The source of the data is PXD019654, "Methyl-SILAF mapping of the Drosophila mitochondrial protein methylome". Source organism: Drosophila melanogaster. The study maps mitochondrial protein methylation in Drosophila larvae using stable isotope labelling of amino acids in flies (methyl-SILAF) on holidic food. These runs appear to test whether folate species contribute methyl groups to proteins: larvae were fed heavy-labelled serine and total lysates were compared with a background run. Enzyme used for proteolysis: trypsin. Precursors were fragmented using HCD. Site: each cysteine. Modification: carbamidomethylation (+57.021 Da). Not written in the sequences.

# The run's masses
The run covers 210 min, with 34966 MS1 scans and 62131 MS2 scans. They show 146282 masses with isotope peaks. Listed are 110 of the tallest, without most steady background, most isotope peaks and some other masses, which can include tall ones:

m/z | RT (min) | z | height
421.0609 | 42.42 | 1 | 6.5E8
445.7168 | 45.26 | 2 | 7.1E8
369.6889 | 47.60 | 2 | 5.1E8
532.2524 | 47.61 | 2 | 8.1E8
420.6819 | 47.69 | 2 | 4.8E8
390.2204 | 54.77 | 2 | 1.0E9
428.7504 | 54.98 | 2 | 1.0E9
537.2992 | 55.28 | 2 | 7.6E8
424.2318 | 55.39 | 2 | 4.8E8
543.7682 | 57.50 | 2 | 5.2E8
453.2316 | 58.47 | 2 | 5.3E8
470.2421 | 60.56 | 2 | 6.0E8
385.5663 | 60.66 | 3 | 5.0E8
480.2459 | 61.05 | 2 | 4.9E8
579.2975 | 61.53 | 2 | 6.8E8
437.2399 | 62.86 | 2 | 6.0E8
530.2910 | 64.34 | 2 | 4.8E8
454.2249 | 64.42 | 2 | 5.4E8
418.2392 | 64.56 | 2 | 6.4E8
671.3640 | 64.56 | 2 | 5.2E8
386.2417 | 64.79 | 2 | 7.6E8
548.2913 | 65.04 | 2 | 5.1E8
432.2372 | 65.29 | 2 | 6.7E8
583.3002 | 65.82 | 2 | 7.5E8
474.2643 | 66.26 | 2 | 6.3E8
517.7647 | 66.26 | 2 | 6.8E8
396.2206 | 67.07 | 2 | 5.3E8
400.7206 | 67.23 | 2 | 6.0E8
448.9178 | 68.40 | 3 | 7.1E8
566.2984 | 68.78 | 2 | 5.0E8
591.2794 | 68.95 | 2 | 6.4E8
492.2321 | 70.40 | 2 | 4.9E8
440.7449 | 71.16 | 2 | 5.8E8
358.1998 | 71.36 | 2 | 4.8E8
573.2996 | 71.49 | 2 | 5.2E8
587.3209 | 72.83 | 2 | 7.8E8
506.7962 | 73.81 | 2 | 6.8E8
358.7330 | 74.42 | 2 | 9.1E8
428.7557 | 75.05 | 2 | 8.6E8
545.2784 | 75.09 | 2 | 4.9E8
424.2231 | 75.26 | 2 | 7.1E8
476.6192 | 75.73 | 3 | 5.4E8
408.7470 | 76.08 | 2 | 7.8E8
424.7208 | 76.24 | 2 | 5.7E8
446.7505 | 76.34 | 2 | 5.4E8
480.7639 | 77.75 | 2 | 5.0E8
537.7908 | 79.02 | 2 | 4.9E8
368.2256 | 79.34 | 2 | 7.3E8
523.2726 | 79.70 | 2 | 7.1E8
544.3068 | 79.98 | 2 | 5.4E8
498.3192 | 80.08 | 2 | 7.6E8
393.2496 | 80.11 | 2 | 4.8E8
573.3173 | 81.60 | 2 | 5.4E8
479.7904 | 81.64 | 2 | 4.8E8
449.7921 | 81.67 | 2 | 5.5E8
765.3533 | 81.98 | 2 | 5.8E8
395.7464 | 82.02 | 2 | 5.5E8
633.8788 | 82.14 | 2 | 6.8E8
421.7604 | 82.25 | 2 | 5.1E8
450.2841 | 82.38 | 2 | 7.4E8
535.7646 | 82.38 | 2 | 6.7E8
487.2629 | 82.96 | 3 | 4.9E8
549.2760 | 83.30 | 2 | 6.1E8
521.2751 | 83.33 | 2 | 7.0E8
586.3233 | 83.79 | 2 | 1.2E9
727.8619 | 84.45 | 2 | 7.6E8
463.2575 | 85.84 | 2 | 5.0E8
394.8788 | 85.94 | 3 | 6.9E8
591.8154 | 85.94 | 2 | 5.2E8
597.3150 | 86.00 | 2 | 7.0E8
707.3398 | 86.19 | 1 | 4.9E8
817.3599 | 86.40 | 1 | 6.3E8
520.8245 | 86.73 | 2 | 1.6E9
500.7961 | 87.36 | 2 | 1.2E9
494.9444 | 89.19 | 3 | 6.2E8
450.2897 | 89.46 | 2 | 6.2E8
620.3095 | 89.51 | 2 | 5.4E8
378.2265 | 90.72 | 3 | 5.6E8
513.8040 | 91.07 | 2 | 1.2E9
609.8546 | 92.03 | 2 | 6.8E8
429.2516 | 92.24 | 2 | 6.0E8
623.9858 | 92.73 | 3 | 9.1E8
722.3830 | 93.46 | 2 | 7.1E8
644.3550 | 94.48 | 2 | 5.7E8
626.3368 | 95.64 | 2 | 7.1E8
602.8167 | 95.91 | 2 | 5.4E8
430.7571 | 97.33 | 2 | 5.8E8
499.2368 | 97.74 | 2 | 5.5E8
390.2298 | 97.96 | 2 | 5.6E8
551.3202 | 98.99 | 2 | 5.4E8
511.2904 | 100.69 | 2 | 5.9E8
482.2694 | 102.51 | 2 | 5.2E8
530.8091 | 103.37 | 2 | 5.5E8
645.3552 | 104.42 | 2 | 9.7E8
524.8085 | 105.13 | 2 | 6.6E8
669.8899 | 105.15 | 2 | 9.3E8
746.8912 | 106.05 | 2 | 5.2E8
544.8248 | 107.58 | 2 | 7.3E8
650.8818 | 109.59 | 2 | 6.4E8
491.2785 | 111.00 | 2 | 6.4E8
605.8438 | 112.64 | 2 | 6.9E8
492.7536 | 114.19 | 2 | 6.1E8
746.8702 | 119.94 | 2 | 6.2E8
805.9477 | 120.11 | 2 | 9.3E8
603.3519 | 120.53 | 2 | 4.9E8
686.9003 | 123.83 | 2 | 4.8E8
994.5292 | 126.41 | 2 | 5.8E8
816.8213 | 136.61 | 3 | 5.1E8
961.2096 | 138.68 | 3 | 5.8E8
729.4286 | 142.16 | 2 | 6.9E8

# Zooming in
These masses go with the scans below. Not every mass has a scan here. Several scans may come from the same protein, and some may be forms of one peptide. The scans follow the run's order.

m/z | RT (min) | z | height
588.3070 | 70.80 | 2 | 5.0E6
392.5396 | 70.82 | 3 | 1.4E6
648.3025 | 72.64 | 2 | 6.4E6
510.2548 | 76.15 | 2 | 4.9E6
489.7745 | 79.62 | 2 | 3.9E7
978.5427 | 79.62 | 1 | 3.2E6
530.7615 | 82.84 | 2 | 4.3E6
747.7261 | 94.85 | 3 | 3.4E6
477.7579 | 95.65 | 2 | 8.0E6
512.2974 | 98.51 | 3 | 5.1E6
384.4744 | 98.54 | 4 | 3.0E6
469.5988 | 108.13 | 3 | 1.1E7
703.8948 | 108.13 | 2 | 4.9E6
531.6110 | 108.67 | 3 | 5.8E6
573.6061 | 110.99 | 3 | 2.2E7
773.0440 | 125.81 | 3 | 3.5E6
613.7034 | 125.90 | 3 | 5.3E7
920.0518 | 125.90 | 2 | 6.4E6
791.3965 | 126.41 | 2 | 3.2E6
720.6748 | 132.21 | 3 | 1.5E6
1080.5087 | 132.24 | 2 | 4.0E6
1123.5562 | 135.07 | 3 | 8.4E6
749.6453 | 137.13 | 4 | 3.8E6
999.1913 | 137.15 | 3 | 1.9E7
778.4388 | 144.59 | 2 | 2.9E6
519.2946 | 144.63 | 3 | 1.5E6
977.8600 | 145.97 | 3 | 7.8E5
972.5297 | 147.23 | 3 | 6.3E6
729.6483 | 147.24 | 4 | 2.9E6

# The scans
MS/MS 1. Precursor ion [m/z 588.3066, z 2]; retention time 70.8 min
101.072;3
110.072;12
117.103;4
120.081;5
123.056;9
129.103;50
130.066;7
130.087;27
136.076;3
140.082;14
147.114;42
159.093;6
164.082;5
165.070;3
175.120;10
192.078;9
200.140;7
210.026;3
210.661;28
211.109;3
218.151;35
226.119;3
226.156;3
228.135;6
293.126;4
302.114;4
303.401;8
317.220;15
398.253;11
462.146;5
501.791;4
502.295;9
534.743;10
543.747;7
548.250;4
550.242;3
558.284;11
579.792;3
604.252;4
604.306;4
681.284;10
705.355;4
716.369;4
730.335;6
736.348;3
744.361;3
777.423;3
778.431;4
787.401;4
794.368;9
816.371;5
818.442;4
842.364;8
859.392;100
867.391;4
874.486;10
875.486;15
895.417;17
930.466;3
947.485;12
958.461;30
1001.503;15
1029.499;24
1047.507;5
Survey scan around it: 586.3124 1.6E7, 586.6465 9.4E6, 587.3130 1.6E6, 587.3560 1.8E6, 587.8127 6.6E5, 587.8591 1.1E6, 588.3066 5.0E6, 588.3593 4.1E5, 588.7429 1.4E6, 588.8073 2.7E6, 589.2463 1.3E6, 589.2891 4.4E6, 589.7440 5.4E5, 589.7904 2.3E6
Match: RLQCWDVAK, probability 99%
Source protein: Glyoxylate reductase/hydroxypyruvate reductase (CCG31673, Q9VII9)
Assignments: imm. Q = 101.072, y1-H2O = 129.103, y1-NH3 = 130.087, y1 = 147.114, imm. W = 159.093, y2-H2O = 200.140, y2 = 218.151, int(WD) = 302.114, y3 = 317.220, b3 = 398.253, int(CWD) = 462.146, b4 = 558.284, parent-NH3++ = 579.792, a5 = 716.369, b5 = 744.361, b6-NH3 = 842.364, b6 = 859.392, a7 = 930.466, b7 = 958.461, a8 = 1001.503, b8 = 1029.499

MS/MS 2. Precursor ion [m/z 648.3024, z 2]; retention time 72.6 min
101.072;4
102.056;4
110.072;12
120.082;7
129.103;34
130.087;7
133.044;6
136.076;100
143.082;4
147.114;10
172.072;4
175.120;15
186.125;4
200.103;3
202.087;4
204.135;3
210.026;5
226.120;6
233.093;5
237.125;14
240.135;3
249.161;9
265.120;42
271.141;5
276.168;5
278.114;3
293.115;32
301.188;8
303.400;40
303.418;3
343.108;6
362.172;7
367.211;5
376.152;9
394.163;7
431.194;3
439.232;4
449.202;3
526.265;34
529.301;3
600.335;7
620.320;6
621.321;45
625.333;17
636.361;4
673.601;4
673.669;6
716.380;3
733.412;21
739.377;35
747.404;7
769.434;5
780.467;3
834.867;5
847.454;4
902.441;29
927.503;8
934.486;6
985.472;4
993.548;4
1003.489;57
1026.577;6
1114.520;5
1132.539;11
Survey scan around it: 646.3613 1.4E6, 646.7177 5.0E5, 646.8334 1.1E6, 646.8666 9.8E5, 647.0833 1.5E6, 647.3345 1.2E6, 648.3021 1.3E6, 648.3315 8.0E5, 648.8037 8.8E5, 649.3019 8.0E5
Match: YETYNVSYTR, probability 99%
Source protein: Large ribosomal subunit protein bL17m (mRpL17, Q9W0S6)
Assignments: imm. E = 102.056, imm. Y = 136.076, y1 = 175.120, a2 = 265.120, y2 = 276.168, int(YN) = 278.114, b2 = 293.115, b3-H2O = 376.152, b3 = 394.163, y3 = 439.232, y4 = 526.265, y5 = 625.333, y6 = 739.377, y7 = 902.441, y8-H2O = 985.472, y8 = 1003.489, y9-H2O = 1114.520, y9 = 1132.539

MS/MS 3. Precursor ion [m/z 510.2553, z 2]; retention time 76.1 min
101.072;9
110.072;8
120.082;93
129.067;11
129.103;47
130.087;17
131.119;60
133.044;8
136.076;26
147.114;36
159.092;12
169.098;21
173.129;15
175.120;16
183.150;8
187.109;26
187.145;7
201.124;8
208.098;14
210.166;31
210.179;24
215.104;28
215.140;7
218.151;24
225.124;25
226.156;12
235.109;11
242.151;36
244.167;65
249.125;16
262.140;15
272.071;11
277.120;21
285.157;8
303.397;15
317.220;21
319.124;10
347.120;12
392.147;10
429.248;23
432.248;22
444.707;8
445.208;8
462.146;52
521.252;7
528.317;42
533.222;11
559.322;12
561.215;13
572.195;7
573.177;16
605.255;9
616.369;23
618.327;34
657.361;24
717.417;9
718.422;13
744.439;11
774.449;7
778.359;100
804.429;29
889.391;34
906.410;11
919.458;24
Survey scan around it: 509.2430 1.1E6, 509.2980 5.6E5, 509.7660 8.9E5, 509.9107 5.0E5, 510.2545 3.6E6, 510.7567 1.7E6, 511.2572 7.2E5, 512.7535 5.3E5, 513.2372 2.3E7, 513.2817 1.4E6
Compared with scan 1, the neutral mass is about 156.10 Da lighter. Shared peaks include that scan's y1, y2 and y3. Moved by the same mass: that scan's b3 to 242.151 (b2 here).
Match: LQCWDVAK, probability 99%
Source protein: Glyoxylate reductase/hydroxypyruvate reductase (CCG31673, Q9VII9)
Assignments: imm. Q = 101.072, y1-H2O = 129.103, y1-NH3 = 130.087, imm. C(cam) = 133.044, y1 = 147.114, imm. W = 159.092, y2-NH3 = 201.124, y2 = 218.151, b2-NH3 = 225.124, b2 = 242.151, y3 = 317.220, y4 = 432.248, y7-H2O++ = 444.707, y7-H2O++ 13C = 445.208, int(CWD) = 462.146, int(CWDV) = 561.215, y5 = 618.327, y6 = 778.359, y7-NH3 = 889.391, y7 = 906.410
Likely interfering peptide: VDFEVGQPK, 2+, precursor 509.77. Ions: b2 = 215.104, y2 = 244.167, y4 = 429.248, y5 = 528.317, y6 = 657.361, y7 = 804.429, y8 = 919.458

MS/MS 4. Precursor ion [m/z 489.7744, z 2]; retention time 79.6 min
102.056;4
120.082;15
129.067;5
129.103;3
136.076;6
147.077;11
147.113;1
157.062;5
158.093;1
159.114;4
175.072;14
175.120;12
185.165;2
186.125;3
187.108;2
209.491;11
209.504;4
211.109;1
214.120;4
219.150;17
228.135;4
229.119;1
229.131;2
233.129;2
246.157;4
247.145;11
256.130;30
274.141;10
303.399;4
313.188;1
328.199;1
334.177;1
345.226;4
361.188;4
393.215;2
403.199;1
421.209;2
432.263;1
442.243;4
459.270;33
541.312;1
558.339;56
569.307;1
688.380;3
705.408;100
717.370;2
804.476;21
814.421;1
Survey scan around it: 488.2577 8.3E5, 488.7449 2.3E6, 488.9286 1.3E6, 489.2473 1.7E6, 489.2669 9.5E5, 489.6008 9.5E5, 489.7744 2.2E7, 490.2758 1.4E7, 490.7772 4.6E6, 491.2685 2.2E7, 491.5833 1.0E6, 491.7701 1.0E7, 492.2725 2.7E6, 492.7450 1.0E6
Match: SSVFVNVAR, probability 99%
Source protein: Glyoxylate reductase/hydroxypyruvate reductase (CCG31673, Q9VII9)
Assignments: imm. F = 120.082, a2 = 147.077, b2-H2O = 157.062, y1-NH3 = 158.093, int(SV-CO) = 159.114, b2 = 175.072, y1 = 175.120, int(VN-CO) = 186.125, int(SV) = 187.108, int(VN) = 214.120, int(VF-CO) = 219.150, y2-NH3 = 229.131, y2 = 246.157, int(VF) = 247.145, b3-H2O = 256.130, b3 = 274.141, int(VNV) = 313.188, y3-NH3 = 328.199, int(SVF) = 334.177, y3 = 345.226, int(FVN) = 361.188, a4 = 393.215, b4-H2O = 403.199, b4 = 421.209, y4-NH3 = 442.243, y4 = 459.270, y5-NH3 = 541.312, y5 = 558.339, y6-NH3 = 688.380, y6 = 705.408, y7 = 804.476

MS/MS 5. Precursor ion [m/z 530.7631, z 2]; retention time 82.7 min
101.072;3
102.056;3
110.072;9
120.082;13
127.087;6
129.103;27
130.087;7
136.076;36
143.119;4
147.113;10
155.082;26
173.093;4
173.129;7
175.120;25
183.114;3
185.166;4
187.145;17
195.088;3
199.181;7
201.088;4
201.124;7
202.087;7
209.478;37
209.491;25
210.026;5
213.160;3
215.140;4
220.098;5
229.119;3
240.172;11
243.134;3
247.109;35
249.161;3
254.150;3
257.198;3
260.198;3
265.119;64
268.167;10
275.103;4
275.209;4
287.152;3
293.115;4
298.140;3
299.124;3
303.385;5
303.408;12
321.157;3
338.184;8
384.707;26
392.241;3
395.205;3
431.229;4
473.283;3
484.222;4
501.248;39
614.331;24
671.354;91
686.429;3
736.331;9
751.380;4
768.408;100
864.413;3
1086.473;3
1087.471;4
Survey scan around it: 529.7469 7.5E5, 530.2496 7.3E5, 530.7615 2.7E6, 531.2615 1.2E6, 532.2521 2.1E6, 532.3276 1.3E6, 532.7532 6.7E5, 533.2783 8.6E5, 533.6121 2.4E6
Match: EYPGIYYR, probability 99%
Source protein: Large ribosomal subunit protein bL17m (mRpL17, Q9W0S6)
Assignments: a1 = 102.056, int(PG-CO) = 127.087, imm. Y = 136.076, int(PG) = 155.082, y1 = 175.120, a2 = 265.119, int(PGI) = 268.167, b2-H2O = 275.103, b2 = 293.115, y2-NH3 = 321.157, y2 = 338.184, y6++ = 384.707, int(YPGI) = 431.229, y3-NH3 = 484.222, y3 = 501.248, y4 = 614.331, y5 = 671.354, y6-NH3 = 751.380, y6 = 768.408

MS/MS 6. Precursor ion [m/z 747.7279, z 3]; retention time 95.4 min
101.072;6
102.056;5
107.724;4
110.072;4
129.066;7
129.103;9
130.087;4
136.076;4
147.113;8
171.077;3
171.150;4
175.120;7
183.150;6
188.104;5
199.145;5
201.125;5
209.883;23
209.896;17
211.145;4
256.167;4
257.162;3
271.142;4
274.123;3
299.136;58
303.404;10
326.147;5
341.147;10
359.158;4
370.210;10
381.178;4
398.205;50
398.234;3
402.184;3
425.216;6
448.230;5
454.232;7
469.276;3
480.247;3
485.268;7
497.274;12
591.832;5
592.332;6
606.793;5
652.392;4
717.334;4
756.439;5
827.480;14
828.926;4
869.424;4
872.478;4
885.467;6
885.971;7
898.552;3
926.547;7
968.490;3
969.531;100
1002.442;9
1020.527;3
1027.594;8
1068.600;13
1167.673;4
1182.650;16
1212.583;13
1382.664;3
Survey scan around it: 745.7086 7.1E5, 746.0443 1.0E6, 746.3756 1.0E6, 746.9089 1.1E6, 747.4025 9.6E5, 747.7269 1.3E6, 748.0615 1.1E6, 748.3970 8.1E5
Match: GAETIICQSVPPSRDEILQK, probability 90%
Source protein: Glyoxylate reductase/hydroxypyruvate reductase (CCG31673, Q9VII9)
Assignments: a2 = 101.072, imm. E = 102.056, b2 = 129.066, y1-H2O = 129.103, y1-NH3 = 130.087, y1 = 147.113, y2-H2O = 257.162, b4-H2O = 341.147, b4 = 359.158, b5-H2O = 454.232, y10++ = 591.832, y10++ 13C = 592.332, y14++ = 828.926, y15++ = 885.467, y15++ 13C = 885.971, y10 = 1182.650

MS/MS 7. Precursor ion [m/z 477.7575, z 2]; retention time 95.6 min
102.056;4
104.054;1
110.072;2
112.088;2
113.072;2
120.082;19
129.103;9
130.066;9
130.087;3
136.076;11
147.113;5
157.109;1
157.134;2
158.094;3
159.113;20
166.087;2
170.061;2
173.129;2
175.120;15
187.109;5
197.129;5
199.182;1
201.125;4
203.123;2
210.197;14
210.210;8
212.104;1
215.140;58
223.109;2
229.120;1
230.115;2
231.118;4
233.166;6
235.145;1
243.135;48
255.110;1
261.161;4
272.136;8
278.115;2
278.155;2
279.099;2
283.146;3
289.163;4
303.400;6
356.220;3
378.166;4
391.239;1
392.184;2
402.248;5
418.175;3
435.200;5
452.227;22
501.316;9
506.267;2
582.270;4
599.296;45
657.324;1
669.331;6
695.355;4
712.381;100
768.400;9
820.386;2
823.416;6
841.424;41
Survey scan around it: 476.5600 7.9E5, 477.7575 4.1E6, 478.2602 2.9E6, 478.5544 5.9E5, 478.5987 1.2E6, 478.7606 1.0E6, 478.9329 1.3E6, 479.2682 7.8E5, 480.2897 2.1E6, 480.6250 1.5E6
Match: IELFYNR, probability 99%
Source protein: Large ribosomal subunit protein bL17m (mRpL17, Q9W0S6)
Assignments: imm. E = 102.056, imm. R-NH3 = 112.088, imm. F = 120.082, imm. Y = 136.076, y1-H2O = 157.109, y1-NH3 = 158.094, y1 = 175.120, a2 = 215.140, int(LF-CO) = 233.166, b2 = 243.135, int(LF) = 261.161, y2-NH3 = 272.136, int(YN) = 278.115, y2 = 289.163, b3 = 356.220, y3-NH3 = 435.200, y3 = 452.227, y4-NH3 = 582.270, y4 = 599.296, y5-NH3 = 695.355, y5 = 712.381, y6-H2O = 823.416, y6 = 841.424
Likely interfering peptide: DLDKANYIVGGLR, 3+, precursor 478.60. Ions: b2 = 229.120, y4 = 402.248, y5 = 501.316, b6 = 657.324, b7 = 820.386

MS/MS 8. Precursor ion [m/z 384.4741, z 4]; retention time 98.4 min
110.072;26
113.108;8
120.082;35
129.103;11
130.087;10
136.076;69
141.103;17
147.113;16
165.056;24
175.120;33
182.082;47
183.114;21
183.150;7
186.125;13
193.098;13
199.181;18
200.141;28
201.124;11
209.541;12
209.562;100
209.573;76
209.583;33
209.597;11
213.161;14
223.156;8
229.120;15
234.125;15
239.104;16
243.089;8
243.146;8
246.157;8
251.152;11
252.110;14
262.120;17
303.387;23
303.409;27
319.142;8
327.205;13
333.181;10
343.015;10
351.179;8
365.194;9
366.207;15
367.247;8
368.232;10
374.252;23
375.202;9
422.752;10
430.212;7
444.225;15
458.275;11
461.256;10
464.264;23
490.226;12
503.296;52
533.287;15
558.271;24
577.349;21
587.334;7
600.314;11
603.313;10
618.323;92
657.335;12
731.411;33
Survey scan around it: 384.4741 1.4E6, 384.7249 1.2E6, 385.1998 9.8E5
Match: NLLHNVLLDEARK, probability 99%
Source protein: Large ribosomal subunit protein bL17m (mRpL17, Q9W0S6)
Assignments: imm. H = 110.072, y1-H2O = 129.103, y1-NH3 = 130.087, y1 = 147.113, a2 = 200.141, y4-H2O++ = 243.146, int(NVL) = 327.205, int(HNV) = 351.179, int(LHN) = 365.194, y6++ = 366.207, y3 = 374.252, y7++ = 422.752, b4-NH3 = 461.256, int(LHNV) = 464.264, y4 = 503.296, y5-H2O = 600.314, y5 = 618.323, y6 = 731.411

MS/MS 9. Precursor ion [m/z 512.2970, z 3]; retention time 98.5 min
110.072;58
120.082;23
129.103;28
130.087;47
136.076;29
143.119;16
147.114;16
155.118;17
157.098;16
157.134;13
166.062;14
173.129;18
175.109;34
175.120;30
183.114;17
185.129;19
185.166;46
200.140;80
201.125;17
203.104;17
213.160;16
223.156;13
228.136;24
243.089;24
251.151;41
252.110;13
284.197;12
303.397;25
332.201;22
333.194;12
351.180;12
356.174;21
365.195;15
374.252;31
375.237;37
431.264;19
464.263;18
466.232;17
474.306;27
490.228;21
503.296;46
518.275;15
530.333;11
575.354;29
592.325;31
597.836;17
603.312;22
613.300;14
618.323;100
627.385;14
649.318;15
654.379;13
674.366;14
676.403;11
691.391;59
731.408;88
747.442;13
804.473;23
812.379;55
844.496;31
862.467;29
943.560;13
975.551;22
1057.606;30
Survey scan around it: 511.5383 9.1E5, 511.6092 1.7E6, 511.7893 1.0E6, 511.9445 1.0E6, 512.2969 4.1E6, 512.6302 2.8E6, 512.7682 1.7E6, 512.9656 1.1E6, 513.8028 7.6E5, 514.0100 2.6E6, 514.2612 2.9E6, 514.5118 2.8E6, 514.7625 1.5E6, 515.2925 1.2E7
Same neutral mass as scan 8, in a different charge state and at about the same time. Shared peaks include scan 8's y1, y3, y4, y5 and y6.
Match: NLLHNVLLDEARK, probability 99%
Source protein: Large ribosomal subunit protein bL17m (mRpL17, Q9W0S6)
Assignments: imm. H = 110.072, y1-H2O = 129.103, y1-NH3 = 130.087, y1 = 147.114, int(VL-CO) = 185.166, a2 = 200.140, int(VL) = 213.160, int(LH-CO) = 223.156, b2 = 228.136, int(LH) = 251.151, int(HN) = 252.110, int(HNV) = 351.180, int(LHN) = 365.195, y3 = 374.252, int(LHNV) = 464.263, y4 = 503.296, b5 = 592.325, y10++ = 597.836, y5 = 618.323, y11++ = 654.379, b6-NH3 = 674.366, b6 = 691.391, y6 = 731.408, b7 = 804.473, y7 = 844.496, y8 = 943.560, y9 = 1057.606

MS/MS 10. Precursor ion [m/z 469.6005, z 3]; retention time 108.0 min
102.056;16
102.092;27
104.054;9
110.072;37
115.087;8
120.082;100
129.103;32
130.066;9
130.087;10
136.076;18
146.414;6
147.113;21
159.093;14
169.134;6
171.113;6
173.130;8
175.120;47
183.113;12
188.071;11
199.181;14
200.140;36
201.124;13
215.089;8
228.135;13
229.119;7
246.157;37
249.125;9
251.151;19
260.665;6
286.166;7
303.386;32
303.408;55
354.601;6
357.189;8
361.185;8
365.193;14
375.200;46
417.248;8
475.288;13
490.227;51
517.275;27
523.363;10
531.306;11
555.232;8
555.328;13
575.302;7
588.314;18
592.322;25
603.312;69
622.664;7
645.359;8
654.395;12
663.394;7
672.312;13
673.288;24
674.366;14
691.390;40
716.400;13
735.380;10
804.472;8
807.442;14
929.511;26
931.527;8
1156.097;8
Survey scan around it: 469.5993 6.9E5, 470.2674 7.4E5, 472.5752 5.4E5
Relative to scan 8, the neutral mass is about 128.09 Da lighter. Shifted by that mass: that scan's y3 to 246.157 (y2 here), y4 to 375.200 (y3 here), y5 to 490.227 (y4 here), y6 to 603.312 (y5 here).
Match: NLLHNVLLDEAR, probability 99%
Source protein: Large ribosomal subunit protein bL17m (mRpL17, Q9W0S6)
Assignments: imm. E = 102.056, imm. H = 110.072, y1 = 175.120, a2 = 200.140, b2 = 228.135, y2 = 246.157, y3-H2O = 357.189, int(LHN) = 365.193, y3 = 375.200, y4 = 490.227, b5-NH3 = 575.302, b5 = 592.322, y5 = 603.312, a6 = 663.394, b6-NH3 = 674.366, b6 = 691.390, y6 = 716.400, b7 = 804.472, y8 = 929.511

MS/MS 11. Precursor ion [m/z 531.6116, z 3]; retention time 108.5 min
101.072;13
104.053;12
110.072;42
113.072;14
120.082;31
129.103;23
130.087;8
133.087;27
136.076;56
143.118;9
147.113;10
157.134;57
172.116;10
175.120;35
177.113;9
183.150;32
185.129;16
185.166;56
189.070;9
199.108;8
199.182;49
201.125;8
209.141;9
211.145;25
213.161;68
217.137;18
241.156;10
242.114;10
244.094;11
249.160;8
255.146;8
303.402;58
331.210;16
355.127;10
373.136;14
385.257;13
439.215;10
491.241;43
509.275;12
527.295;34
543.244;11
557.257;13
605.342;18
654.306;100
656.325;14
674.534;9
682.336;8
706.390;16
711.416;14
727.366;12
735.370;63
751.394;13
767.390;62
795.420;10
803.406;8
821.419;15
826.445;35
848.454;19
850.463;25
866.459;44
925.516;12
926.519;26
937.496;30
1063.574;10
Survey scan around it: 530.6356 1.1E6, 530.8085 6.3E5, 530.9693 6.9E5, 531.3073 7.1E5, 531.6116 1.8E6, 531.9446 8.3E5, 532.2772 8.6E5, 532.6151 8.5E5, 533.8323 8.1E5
Match: unidentified

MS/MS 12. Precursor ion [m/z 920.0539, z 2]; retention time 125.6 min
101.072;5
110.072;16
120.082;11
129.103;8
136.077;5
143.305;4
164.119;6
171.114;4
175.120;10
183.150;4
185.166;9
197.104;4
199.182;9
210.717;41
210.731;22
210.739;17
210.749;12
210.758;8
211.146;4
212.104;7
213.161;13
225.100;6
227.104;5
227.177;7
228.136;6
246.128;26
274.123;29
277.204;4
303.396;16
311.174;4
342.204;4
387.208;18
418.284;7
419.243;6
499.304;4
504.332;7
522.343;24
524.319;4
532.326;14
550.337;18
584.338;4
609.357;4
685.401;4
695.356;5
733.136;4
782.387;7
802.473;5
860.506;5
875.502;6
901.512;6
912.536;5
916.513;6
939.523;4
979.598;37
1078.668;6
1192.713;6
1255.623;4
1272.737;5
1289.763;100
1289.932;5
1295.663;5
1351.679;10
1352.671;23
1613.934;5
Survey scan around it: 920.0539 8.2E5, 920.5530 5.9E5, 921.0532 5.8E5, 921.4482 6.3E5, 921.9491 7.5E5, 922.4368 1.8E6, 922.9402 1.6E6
Match: VLISHPNVPAPALELLR, probability 90%
Source protein: Glyoxylate reductase/hydroxypyruvate reductase (CCG31673, Q9VII9)
Assignments: imm. H = 110.072, y1 = 175.120, a2 = 185.166, b2 = 213.161, int(PNV) = 311.174, a5 = 522.343, b5-H2O = 532.326, b5 = 550.337, b8 = 860.506, y9 = 979.598, y10 = 1078.668, y11 = 1192.713, y12-NH3 = 1272.737, y12 = 1289.763

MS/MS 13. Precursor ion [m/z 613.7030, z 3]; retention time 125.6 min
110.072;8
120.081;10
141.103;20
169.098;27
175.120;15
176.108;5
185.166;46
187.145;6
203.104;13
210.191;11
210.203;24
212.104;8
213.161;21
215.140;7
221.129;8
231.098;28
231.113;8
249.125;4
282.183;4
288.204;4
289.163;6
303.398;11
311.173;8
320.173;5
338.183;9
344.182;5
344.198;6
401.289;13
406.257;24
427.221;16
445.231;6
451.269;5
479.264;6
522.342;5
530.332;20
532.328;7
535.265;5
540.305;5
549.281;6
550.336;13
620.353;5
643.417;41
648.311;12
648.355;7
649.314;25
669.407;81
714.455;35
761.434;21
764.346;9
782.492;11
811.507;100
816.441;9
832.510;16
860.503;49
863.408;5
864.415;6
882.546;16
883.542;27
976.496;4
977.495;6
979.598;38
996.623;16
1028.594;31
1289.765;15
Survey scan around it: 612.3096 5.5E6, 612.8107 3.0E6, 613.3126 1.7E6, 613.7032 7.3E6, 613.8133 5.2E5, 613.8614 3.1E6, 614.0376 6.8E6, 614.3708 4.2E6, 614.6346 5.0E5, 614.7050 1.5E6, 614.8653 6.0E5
Same neutral mass as scan 12, at another charge and at about the same time. Recurring here: that scan's b2, b5, b8, y1, y9 and y12.
Match: VLISHPNVPAPALELLR, probability 99%
Source protein: Glyoxylate reductase/hydroxypyruvate reductase (CCG31673, Q9VII9)
Assignments: imm. H = 110.072, int(PA-CO) = 141.103, int(PA) = 169.098, y1 = 175.120, a2 = 185.166, int(PN) = 212.104, b2 = 213.161, int(PAL) = 282.183, y2 = 288.204, int(PNV) = 311.173, int(ISH-H2O) = 320.173, int(ISH) = 338.183, y3 = 401.289, y7++ = 406.257, int(LISH) = 451.269, int(PNVPA) = 479.264, a5 = 522.342, y4 = 530.332, b5-H2O = 532.328, b5 = 550.336, y5 = 643.417, y6 = 714.455, b7 = 761.434, y7 = 811.507, a8 = 832.510, b8 = 860.503, y8 = 882.546, y9 = 979.598, b10 = 1028.594, y12 = 1289.765
Likely interfering peptide: TELTIPNILGR, 2+, precursor 613.86. Ions: b2 = 231.098, b3 = 344.182, b4 = 445.231, y6 = 669.407, y7 = 782.492, y8 = 883.542, y9 = 996.623

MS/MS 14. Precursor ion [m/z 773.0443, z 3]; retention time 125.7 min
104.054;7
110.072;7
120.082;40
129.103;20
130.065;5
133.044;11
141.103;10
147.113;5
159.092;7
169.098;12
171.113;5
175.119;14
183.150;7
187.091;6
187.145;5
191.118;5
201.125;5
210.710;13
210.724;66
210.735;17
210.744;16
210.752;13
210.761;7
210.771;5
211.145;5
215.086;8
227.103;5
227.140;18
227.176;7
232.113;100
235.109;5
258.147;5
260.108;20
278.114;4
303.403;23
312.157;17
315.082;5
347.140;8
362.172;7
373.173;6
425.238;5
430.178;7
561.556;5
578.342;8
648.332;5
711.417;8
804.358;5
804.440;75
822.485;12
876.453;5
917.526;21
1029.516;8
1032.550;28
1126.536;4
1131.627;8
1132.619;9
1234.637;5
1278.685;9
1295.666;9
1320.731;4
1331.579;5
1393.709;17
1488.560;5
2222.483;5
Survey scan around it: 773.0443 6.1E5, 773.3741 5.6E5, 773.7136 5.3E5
Match: CVSTMSSGIDFVDIPEFQKR at M+1, probability 99%
Source protein: Glyoxylate reductase/hydroxypyruvate reductase (CCG31673, Q9VII9)
Assignments: imm. M = 104.054, imm. F = 120.082, a1 = 133.044, int(GI) = 171.113, y1 = 175.119, int(IP-CO) = 183.150, int(IP) = 211.145, int(PE) = 227.103, a2 = 232.113, int(SGI) = 258.147, b2 = 260.108, b3 = 347.140, int(DFV) = 362.172, int(SGID) = 373.173, int(VDIP) = 425.238, b4-H2O = 430.178, y4 = 578.342, y6 = 804.440, y7 = 917.526, y8 = 1032.550, y9 = 1131.627, y10 = 1278.685, y11 = 1393.709

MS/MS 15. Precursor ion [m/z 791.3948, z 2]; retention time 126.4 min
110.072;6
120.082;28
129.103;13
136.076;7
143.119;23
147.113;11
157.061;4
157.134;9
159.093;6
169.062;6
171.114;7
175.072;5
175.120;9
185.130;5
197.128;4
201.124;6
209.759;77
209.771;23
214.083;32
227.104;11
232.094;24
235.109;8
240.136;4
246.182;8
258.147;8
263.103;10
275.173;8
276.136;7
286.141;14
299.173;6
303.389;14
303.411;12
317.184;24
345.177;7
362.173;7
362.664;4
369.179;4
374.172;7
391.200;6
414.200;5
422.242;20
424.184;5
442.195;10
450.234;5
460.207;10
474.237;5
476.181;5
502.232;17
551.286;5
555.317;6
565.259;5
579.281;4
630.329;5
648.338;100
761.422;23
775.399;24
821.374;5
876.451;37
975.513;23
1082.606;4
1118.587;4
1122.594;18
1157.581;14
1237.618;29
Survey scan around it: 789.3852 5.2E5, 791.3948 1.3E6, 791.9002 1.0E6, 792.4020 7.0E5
Match: SSGIDFVDIPEFQK, probability 99%
Source protein: Glyoxylate reductase/hydroxypyruvate reductase (CCG31673, Q9VII9)
Assignments: imm. F = 120.082, y1-H2O = 129.103, int(GI-CO) = 143.119, y1 = 147.113, b2-H2O = 157.061, int(GI) = 171.114, b2 = 175.072, b3-H2O = 214.083, int(PE) = 227.104, b3 = 232.094, int(DF-CO) = 235.109, y2-NH3 = 258.147, int(DF) = 263.103, y2 = 275.173, int(FQ) = 276.136, int(GID) = 286.141, a4 = 317.184, b4 = 345.177, int(DFV) = 362.173, int(PEF) = 374.172, y3 = 422.242, b5-H2O = 442.195, b5 = 460.207, int(PEFQ) = 502.232, y4 = 551.286, y5-H2O = 630.329, y5 = 648.338, y6 = 761.422, b8 = 821.374, y7 = 876.451, y8 = 975.513, y9 = 1122.594, y10 = 1237.618

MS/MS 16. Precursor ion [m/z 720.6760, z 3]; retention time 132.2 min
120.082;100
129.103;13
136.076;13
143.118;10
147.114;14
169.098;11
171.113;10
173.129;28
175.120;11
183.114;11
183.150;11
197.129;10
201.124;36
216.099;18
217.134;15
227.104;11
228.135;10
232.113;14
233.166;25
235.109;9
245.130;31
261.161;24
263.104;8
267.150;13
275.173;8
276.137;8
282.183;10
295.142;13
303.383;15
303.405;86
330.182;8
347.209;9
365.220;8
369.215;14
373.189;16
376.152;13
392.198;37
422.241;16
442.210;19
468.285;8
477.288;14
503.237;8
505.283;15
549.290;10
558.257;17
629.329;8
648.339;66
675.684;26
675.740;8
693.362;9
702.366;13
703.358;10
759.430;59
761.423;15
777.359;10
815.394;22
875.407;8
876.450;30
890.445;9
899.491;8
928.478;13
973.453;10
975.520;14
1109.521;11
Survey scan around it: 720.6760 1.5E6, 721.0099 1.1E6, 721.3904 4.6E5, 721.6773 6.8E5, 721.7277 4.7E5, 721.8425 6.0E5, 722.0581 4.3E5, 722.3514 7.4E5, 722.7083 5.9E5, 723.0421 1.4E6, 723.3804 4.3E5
Relative to scan 15, the neutral mass is about 578.23 Da heavier. Shared peaks include scan 15's y1, y2, y3, y5, y6, y7 and y8.
Match: CVSTMSSGIDFVDIPEFQK, probability 90%
Source protein: Glyoxylate reductase/hydroxypyruvate reductase (CCG31673, Q9VII9)
Assignments: imm. F = 120.082, y1-H2O = 129.103, y1 = 147.114, a2 = 232.113, y2 = 275.173, y3 = 422.241, y5 = 648.339, y6 = 761.423, y7 = 876.450, y8 = 975.520

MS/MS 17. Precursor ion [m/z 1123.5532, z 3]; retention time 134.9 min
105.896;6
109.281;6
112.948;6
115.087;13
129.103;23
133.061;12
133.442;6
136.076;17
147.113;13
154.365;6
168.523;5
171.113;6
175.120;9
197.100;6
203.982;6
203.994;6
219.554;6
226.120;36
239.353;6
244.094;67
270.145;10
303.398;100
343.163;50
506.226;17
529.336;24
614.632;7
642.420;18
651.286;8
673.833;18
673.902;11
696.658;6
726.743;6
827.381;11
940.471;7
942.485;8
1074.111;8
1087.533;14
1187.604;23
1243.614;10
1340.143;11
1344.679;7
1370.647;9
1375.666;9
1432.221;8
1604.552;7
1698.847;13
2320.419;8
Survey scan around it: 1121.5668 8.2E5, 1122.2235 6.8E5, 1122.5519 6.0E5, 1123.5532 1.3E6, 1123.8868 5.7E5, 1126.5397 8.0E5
Match: unassigned

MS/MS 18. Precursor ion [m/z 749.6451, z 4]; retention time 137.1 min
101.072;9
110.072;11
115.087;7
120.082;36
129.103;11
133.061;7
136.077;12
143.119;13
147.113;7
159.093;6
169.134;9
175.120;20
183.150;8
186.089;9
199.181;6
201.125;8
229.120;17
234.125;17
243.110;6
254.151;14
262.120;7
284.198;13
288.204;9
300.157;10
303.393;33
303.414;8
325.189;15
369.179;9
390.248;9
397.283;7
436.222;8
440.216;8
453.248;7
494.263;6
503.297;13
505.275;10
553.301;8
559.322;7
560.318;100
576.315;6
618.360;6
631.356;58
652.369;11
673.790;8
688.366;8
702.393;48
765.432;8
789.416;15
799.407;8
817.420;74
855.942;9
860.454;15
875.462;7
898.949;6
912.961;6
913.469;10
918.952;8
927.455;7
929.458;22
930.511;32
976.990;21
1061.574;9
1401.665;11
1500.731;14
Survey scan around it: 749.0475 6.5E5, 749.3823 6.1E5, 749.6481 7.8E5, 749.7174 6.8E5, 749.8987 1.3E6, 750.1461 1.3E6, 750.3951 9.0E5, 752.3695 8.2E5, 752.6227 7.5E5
Match: VPGVDAIYWAHYQPLNAGILDAAGSQLR, probability 99%
Source protein: Glyoxylate reductase/hydroxypyruvate reductase (CCG31673, Q9VII9)
Assignments: imm. Q = 101.072, imm. H = 110.072, imm. Y = 136.077, imm. W = 159.093, a2 = 169.134, y1 = 175.120, int(NA) = 186.089, int(LD-CO) = 201.125, int(LD) = 229.120, int(NAG) = 243.110, b3 = 254.151, int(GIL) = 284.198, y2 = 288.204, int(DAI) = 300.157, int(PLN) = 325.189, int(PGVD) = 369.179, int(PGVDA) = 440.216, int(QPLN) = 453.248, y4 = 503.297, int(PGVDAI) = 553.301, y5 = 560.318, y6 = 631.356, b7 = 652.369, y7 = 702.393, y8 = 817.420, b15++ = 855.942, b16++ = 912.961, b16++ 13C = 913.469, y9 = 930.511, b18++ = 976.990, b13 = 1500.731

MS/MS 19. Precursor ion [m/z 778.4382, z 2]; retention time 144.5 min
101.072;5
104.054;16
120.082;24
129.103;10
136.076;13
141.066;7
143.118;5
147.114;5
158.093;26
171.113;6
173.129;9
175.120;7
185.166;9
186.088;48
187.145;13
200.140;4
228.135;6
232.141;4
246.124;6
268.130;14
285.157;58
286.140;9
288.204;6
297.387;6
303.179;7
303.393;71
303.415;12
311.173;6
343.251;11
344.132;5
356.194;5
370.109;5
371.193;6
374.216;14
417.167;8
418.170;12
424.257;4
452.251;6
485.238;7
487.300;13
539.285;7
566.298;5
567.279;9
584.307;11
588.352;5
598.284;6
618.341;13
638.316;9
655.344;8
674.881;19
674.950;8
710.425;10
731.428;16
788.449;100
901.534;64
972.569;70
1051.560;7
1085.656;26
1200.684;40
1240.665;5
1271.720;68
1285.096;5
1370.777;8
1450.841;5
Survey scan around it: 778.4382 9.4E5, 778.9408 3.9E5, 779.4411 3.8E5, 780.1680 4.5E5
Match: NAVADLAIGLMIAAGR, probability 99%
Source protein: Glyoxylate reductase/hydroxypyruvate reductase (CCG31673, Q9VII9)
Assignments: imm. M = 104.054, int(AV-CO) = 143.118, a2 = 158.093, int(AV) = 171.113, y1 = 175.120, b2 = 186.088, y2 = 232.141, b3-NH3 = 268.130, b3 = 285.157, int(VAD) = 286.140, y3 = 303.179, b4 = 356.194, int(ADLA) = 371.193, y4 = 374.216, y5 = 487.300, b6-H2O = 566.298, b6-NH3 = 567.279, b6 = 584.307, y6 = 618.341, b7-NH3 = 638.316, b7 = 655.344, y7 = 731.428, y8 = 788.449, y9 = 901.534, y10 = 972.569, b11-H2O = 1051.560, y11 = 1085.656, y12 = 1200.684, y13 = 1271.720, y14 = 1370.777

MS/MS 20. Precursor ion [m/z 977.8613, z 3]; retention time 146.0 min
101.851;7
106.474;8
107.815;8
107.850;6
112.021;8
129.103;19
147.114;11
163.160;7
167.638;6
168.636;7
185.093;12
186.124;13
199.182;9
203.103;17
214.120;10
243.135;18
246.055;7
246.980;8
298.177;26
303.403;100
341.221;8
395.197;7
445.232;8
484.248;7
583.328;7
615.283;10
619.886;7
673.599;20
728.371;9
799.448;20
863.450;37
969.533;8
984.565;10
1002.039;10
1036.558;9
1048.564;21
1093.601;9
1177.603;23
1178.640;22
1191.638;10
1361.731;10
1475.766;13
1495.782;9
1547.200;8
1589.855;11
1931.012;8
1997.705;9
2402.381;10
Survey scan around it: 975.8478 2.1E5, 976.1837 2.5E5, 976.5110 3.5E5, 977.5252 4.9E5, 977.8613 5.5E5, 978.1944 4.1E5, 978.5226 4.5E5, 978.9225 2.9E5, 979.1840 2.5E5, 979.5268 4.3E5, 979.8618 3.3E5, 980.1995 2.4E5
Match: TTIEMGLLAANNILNAIEGKPM[+15.9949]IRPAY at M+1, probability 45% or TTIEMGLLAANN[+0.9840]ILNAIEGKPM[+15.9949]IRPAY, probability 20% or TTIEMGLLAAN[+0.9840]NILNAIEGKPM[+15.9949]IRPAY, probability 20%
The extra dalton could be deamidation or an isotope peak.
Source protein: Glyoxylate reductase/hydroxypyruvate reductase (CCG31673, Q9VII9)
Assignments, taking the likeliest candidate: b2-H2O = 185.093, b2 = 203.103, b3-H2O = 298.177, int(NIL) = 341.221, b4 = 445.232, b6-H2O = 615.283, b7-H2O = 728.371, y7-CH4SO = 799.448, y7 = 863.450, y9-CH4SO = 984.565, y19++ = 1036.558, y9 = 1048.564, y10 = 1177.603, y12 = 1361.731, y13 = 1475.766

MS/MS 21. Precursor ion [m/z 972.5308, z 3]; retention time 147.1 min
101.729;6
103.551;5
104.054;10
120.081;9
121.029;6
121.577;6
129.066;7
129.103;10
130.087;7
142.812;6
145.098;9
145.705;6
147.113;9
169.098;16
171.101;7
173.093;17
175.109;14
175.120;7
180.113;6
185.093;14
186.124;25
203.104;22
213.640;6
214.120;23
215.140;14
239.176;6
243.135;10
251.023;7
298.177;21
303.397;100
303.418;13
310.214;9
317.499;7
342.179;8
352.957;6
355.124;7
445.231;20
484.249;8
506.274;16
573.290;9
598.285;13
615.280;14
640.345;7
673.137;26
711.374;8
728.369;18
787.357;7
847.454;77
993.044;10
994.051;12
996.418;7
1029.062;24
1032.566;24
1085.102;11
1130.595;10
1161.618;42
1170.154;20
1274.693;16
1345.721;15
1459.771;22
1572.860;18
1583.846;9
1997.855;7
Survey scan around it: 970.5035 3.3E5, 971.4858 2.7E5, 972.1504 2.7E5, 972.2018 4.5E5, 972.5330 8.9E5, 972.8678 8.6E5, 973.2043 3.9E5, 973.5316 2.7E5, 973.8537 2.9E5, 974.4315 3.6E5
Match: TTIEMGLLAANNILNAIEGKPMIRPAY at M+1, probability 99%
Source protein: Glyoxylate reductase/hydroxypyruvate reductase (CCG31673, Q9VII9)
Assignments: imm. M = 104.054, int(PA) = 169.098, a2 = 175.109, b2-H2O = 185.093, int(GK) = 186.124, b2 = 203.104, int(TI) = 215.140, int(IE) = 243.135, b3-H2O = 298.177, int(NNI) = 342.179, b4 = 445.231, y4 = 506.274, b6-H2O = 615.280, b7-H2O = 728.369, y7 = 847.454, y18++ = 993.044, y9 = 1032.566, y20++ = 1085.102, y10 = 1161.618, y22++ = 1170.154, y11 = 1274.693, y12 = 1345.721, y13 = 1459.771, y14 = 1572.860

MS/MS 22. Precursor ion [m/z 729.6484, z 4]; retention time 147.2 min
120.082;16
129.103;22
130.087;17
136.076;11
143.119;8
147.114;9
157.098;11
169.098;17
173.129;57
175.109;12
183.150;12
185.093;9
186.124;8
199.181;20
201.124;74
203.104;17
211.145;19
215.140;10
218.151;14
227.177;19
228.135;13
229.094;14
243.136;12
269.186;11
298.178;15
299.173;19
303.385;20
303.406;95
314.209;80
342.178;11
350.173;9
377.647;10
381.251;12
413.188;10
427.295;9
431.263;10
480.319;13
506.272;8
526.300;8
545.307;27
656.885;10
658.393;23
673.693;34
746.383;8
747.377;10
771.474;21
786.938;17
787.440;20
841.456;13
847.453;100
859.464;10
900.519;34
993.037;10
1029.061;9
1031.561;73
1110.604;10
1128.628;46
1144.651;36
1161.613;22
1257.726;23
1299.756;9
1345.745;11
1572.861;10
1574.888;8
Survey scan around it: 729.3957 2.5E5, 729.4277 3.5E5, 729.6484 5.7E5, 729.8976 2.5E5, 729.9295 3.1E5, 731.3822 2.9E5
Match: TTIEMGLLAANNILNAIEGKPMIRPAY at M+1, probability 90%
Source protein: Glyoxylate reductase/hydroxypyruvate reductase (CCG31673, Q9VII9)
Assignments: imm. Y = 136.076, a2 = 175.109, b2-H2O = 185.093, b2 = 203.104, b3-H2O = 298.178, int(LNA) = 299.173, int(NNI) = 342.178, y3 = 350.173, y4 = 506.272, b7 = 746.383, y14++ = 786.938, y14++ 13C = 787.440, b8-H2O = 841.456, y7 = 847.453, b8 = 859.464, y18++ = 993.037, y10 = 1161.613, y12 = 1345.745, y14 = 1572.861

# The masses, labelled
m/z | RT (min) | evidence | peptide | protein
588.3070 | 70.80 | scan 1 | RLQCWDVAK | Glyoxylate reductase/hydroxypyruvate reductase (Q9VII9)
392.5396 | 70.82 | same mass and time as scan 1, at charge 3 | RLQCWDVAK | Glyoxylate reductase/hydroxypyruvate reductase (Q9VII9)
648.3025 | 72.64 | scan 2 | YETYNVSYTR | mRpL17
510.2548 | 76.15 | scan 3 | LQCWDVAK | Glyoxylate reductase/hydroxypyruvate reductase (Q9VII9)
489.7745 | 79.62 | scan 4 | SSVFVNVAR | Glyoxylate reductase/hydroxypyruvate reductase (Q9VII9)
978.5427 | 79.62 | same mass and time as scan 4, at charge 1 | SSVFVNVAR | Glyoxylate reductase/hydroxypyruvate reductase (Q9VII9)
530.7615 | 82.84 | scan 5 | EYPGIYYR | mRpL17
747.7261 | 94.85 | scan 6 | GAETIICQSVPPSRDEILQK | Glyoxylate reductase/hydroxypyruvate reductase (Q9VII9)
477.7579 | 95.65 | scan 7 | IELFYNR | mRpL17
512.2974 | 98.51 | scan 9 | NLLHNVLLDEARK | mRpL17
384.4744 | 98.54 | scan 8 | NLLHNVLLDEARK | mRpL17
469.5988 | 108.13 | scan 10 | NLLHNVLLDEAR | mRpL17
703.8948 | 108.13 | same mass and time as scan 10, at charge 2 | NLLHNVLLDEAR | mRpL17
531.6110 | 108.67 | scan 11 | unknown | -
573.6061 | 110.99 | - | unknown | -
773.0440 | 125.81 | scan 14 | CVSTMSSGIDFVDIPEFQKR at M+1 | Glyoxylate reductase/hydroxypyruvate reductase (Q9VII9)
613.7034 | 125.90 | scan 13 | VLISHPNVPAPALELLR | Glyoxylate reductase/hydroxypyruvate reductase (Q9VII9)
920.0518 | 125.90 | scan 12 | VLISHPNVPAPALELLR | Glyoxylate reductase/hydroxypyruvate reductase (Q9VII9)
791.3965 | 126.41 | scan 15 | SSGIDFVDIPEFQK | Glyoxylate reductase/hydroxypyruvate reductase (Q9VII9)
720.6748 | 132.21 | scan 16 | CVSTMSSGIDFVDIPEFQK | Glyoxylate reductase/hydroxypyruvate reductase (Q9VII9)
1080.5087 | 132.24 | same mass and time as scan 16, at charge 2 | CVSTMSSGIDFVDIPEFQK | Glyoxylate reductase/hydroxypyruvate reductase (Q9VII9)
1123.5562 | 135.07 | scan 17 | unknown | -
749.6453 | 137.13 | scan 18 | VPGVDAIYWAHYQPLNAGILDAAGSQLR | Glyoxylate reductase/hydroxypyruvate reductase (Q9VII9)
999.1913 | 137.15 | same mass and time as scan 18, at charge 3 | VPGVDAIYWAHYQPLNAGILDAAGSQLR | Glyoxylate reductase/hydroxypyruvate reductase (Q9VII9)
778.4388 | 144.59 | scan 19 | NAVADLAIGLMIAAGR | Glyoxylate reductase/hydroxypyruvate reductase (Q9VII9)
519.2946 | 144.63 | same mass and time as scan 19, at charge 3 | NAVADLAIGLMIAAGR | Glyoxylate reductase/hydroxypyruvate reductase (Q9VII9)
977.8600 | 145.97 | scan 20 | TTIEMGLLAANNILNAIEGKPM[+15.9949]IRPAY at M+1 (uncertain) | Glyoxylate reductase/hydroxypyruvate reductase (Q9VII9)
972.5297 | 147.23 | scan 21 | TTIEMGLLAANNILNAIEGKPMIRPAY at M+1 | Glyoxylate reductase/hydroxypyruvate reductase (Q9VII9)
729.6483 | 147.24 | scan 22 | TTIEMGLLAANNILNAIEGKPMIRPAY at M+1 | Glyoxylate reductase/hydroxypyruvate reductase (Q9VII9)

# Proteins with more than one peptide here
- Scans 1, 3, 4, 6, 12, 13, 14, 15, 16, 18, 19, 20, 21 and 22: 11 peptides of Glyoxylate reductase/hydroxypyruvate reductase (CCG31673, Q9VII9). These scans cover residues 10-26, 29-96, 109-124, 171-179, 236-244 and 300-326 of its 326 residues.
- Scans 2, 5, 7, 8, 9 and 10: 5 peptides of Large ribosomal subunit protein bL17m (mRpL17, Q9W0S6). These scans cover residues 50-56, 106-115, 122-129 and 152-164 of its 176 residues.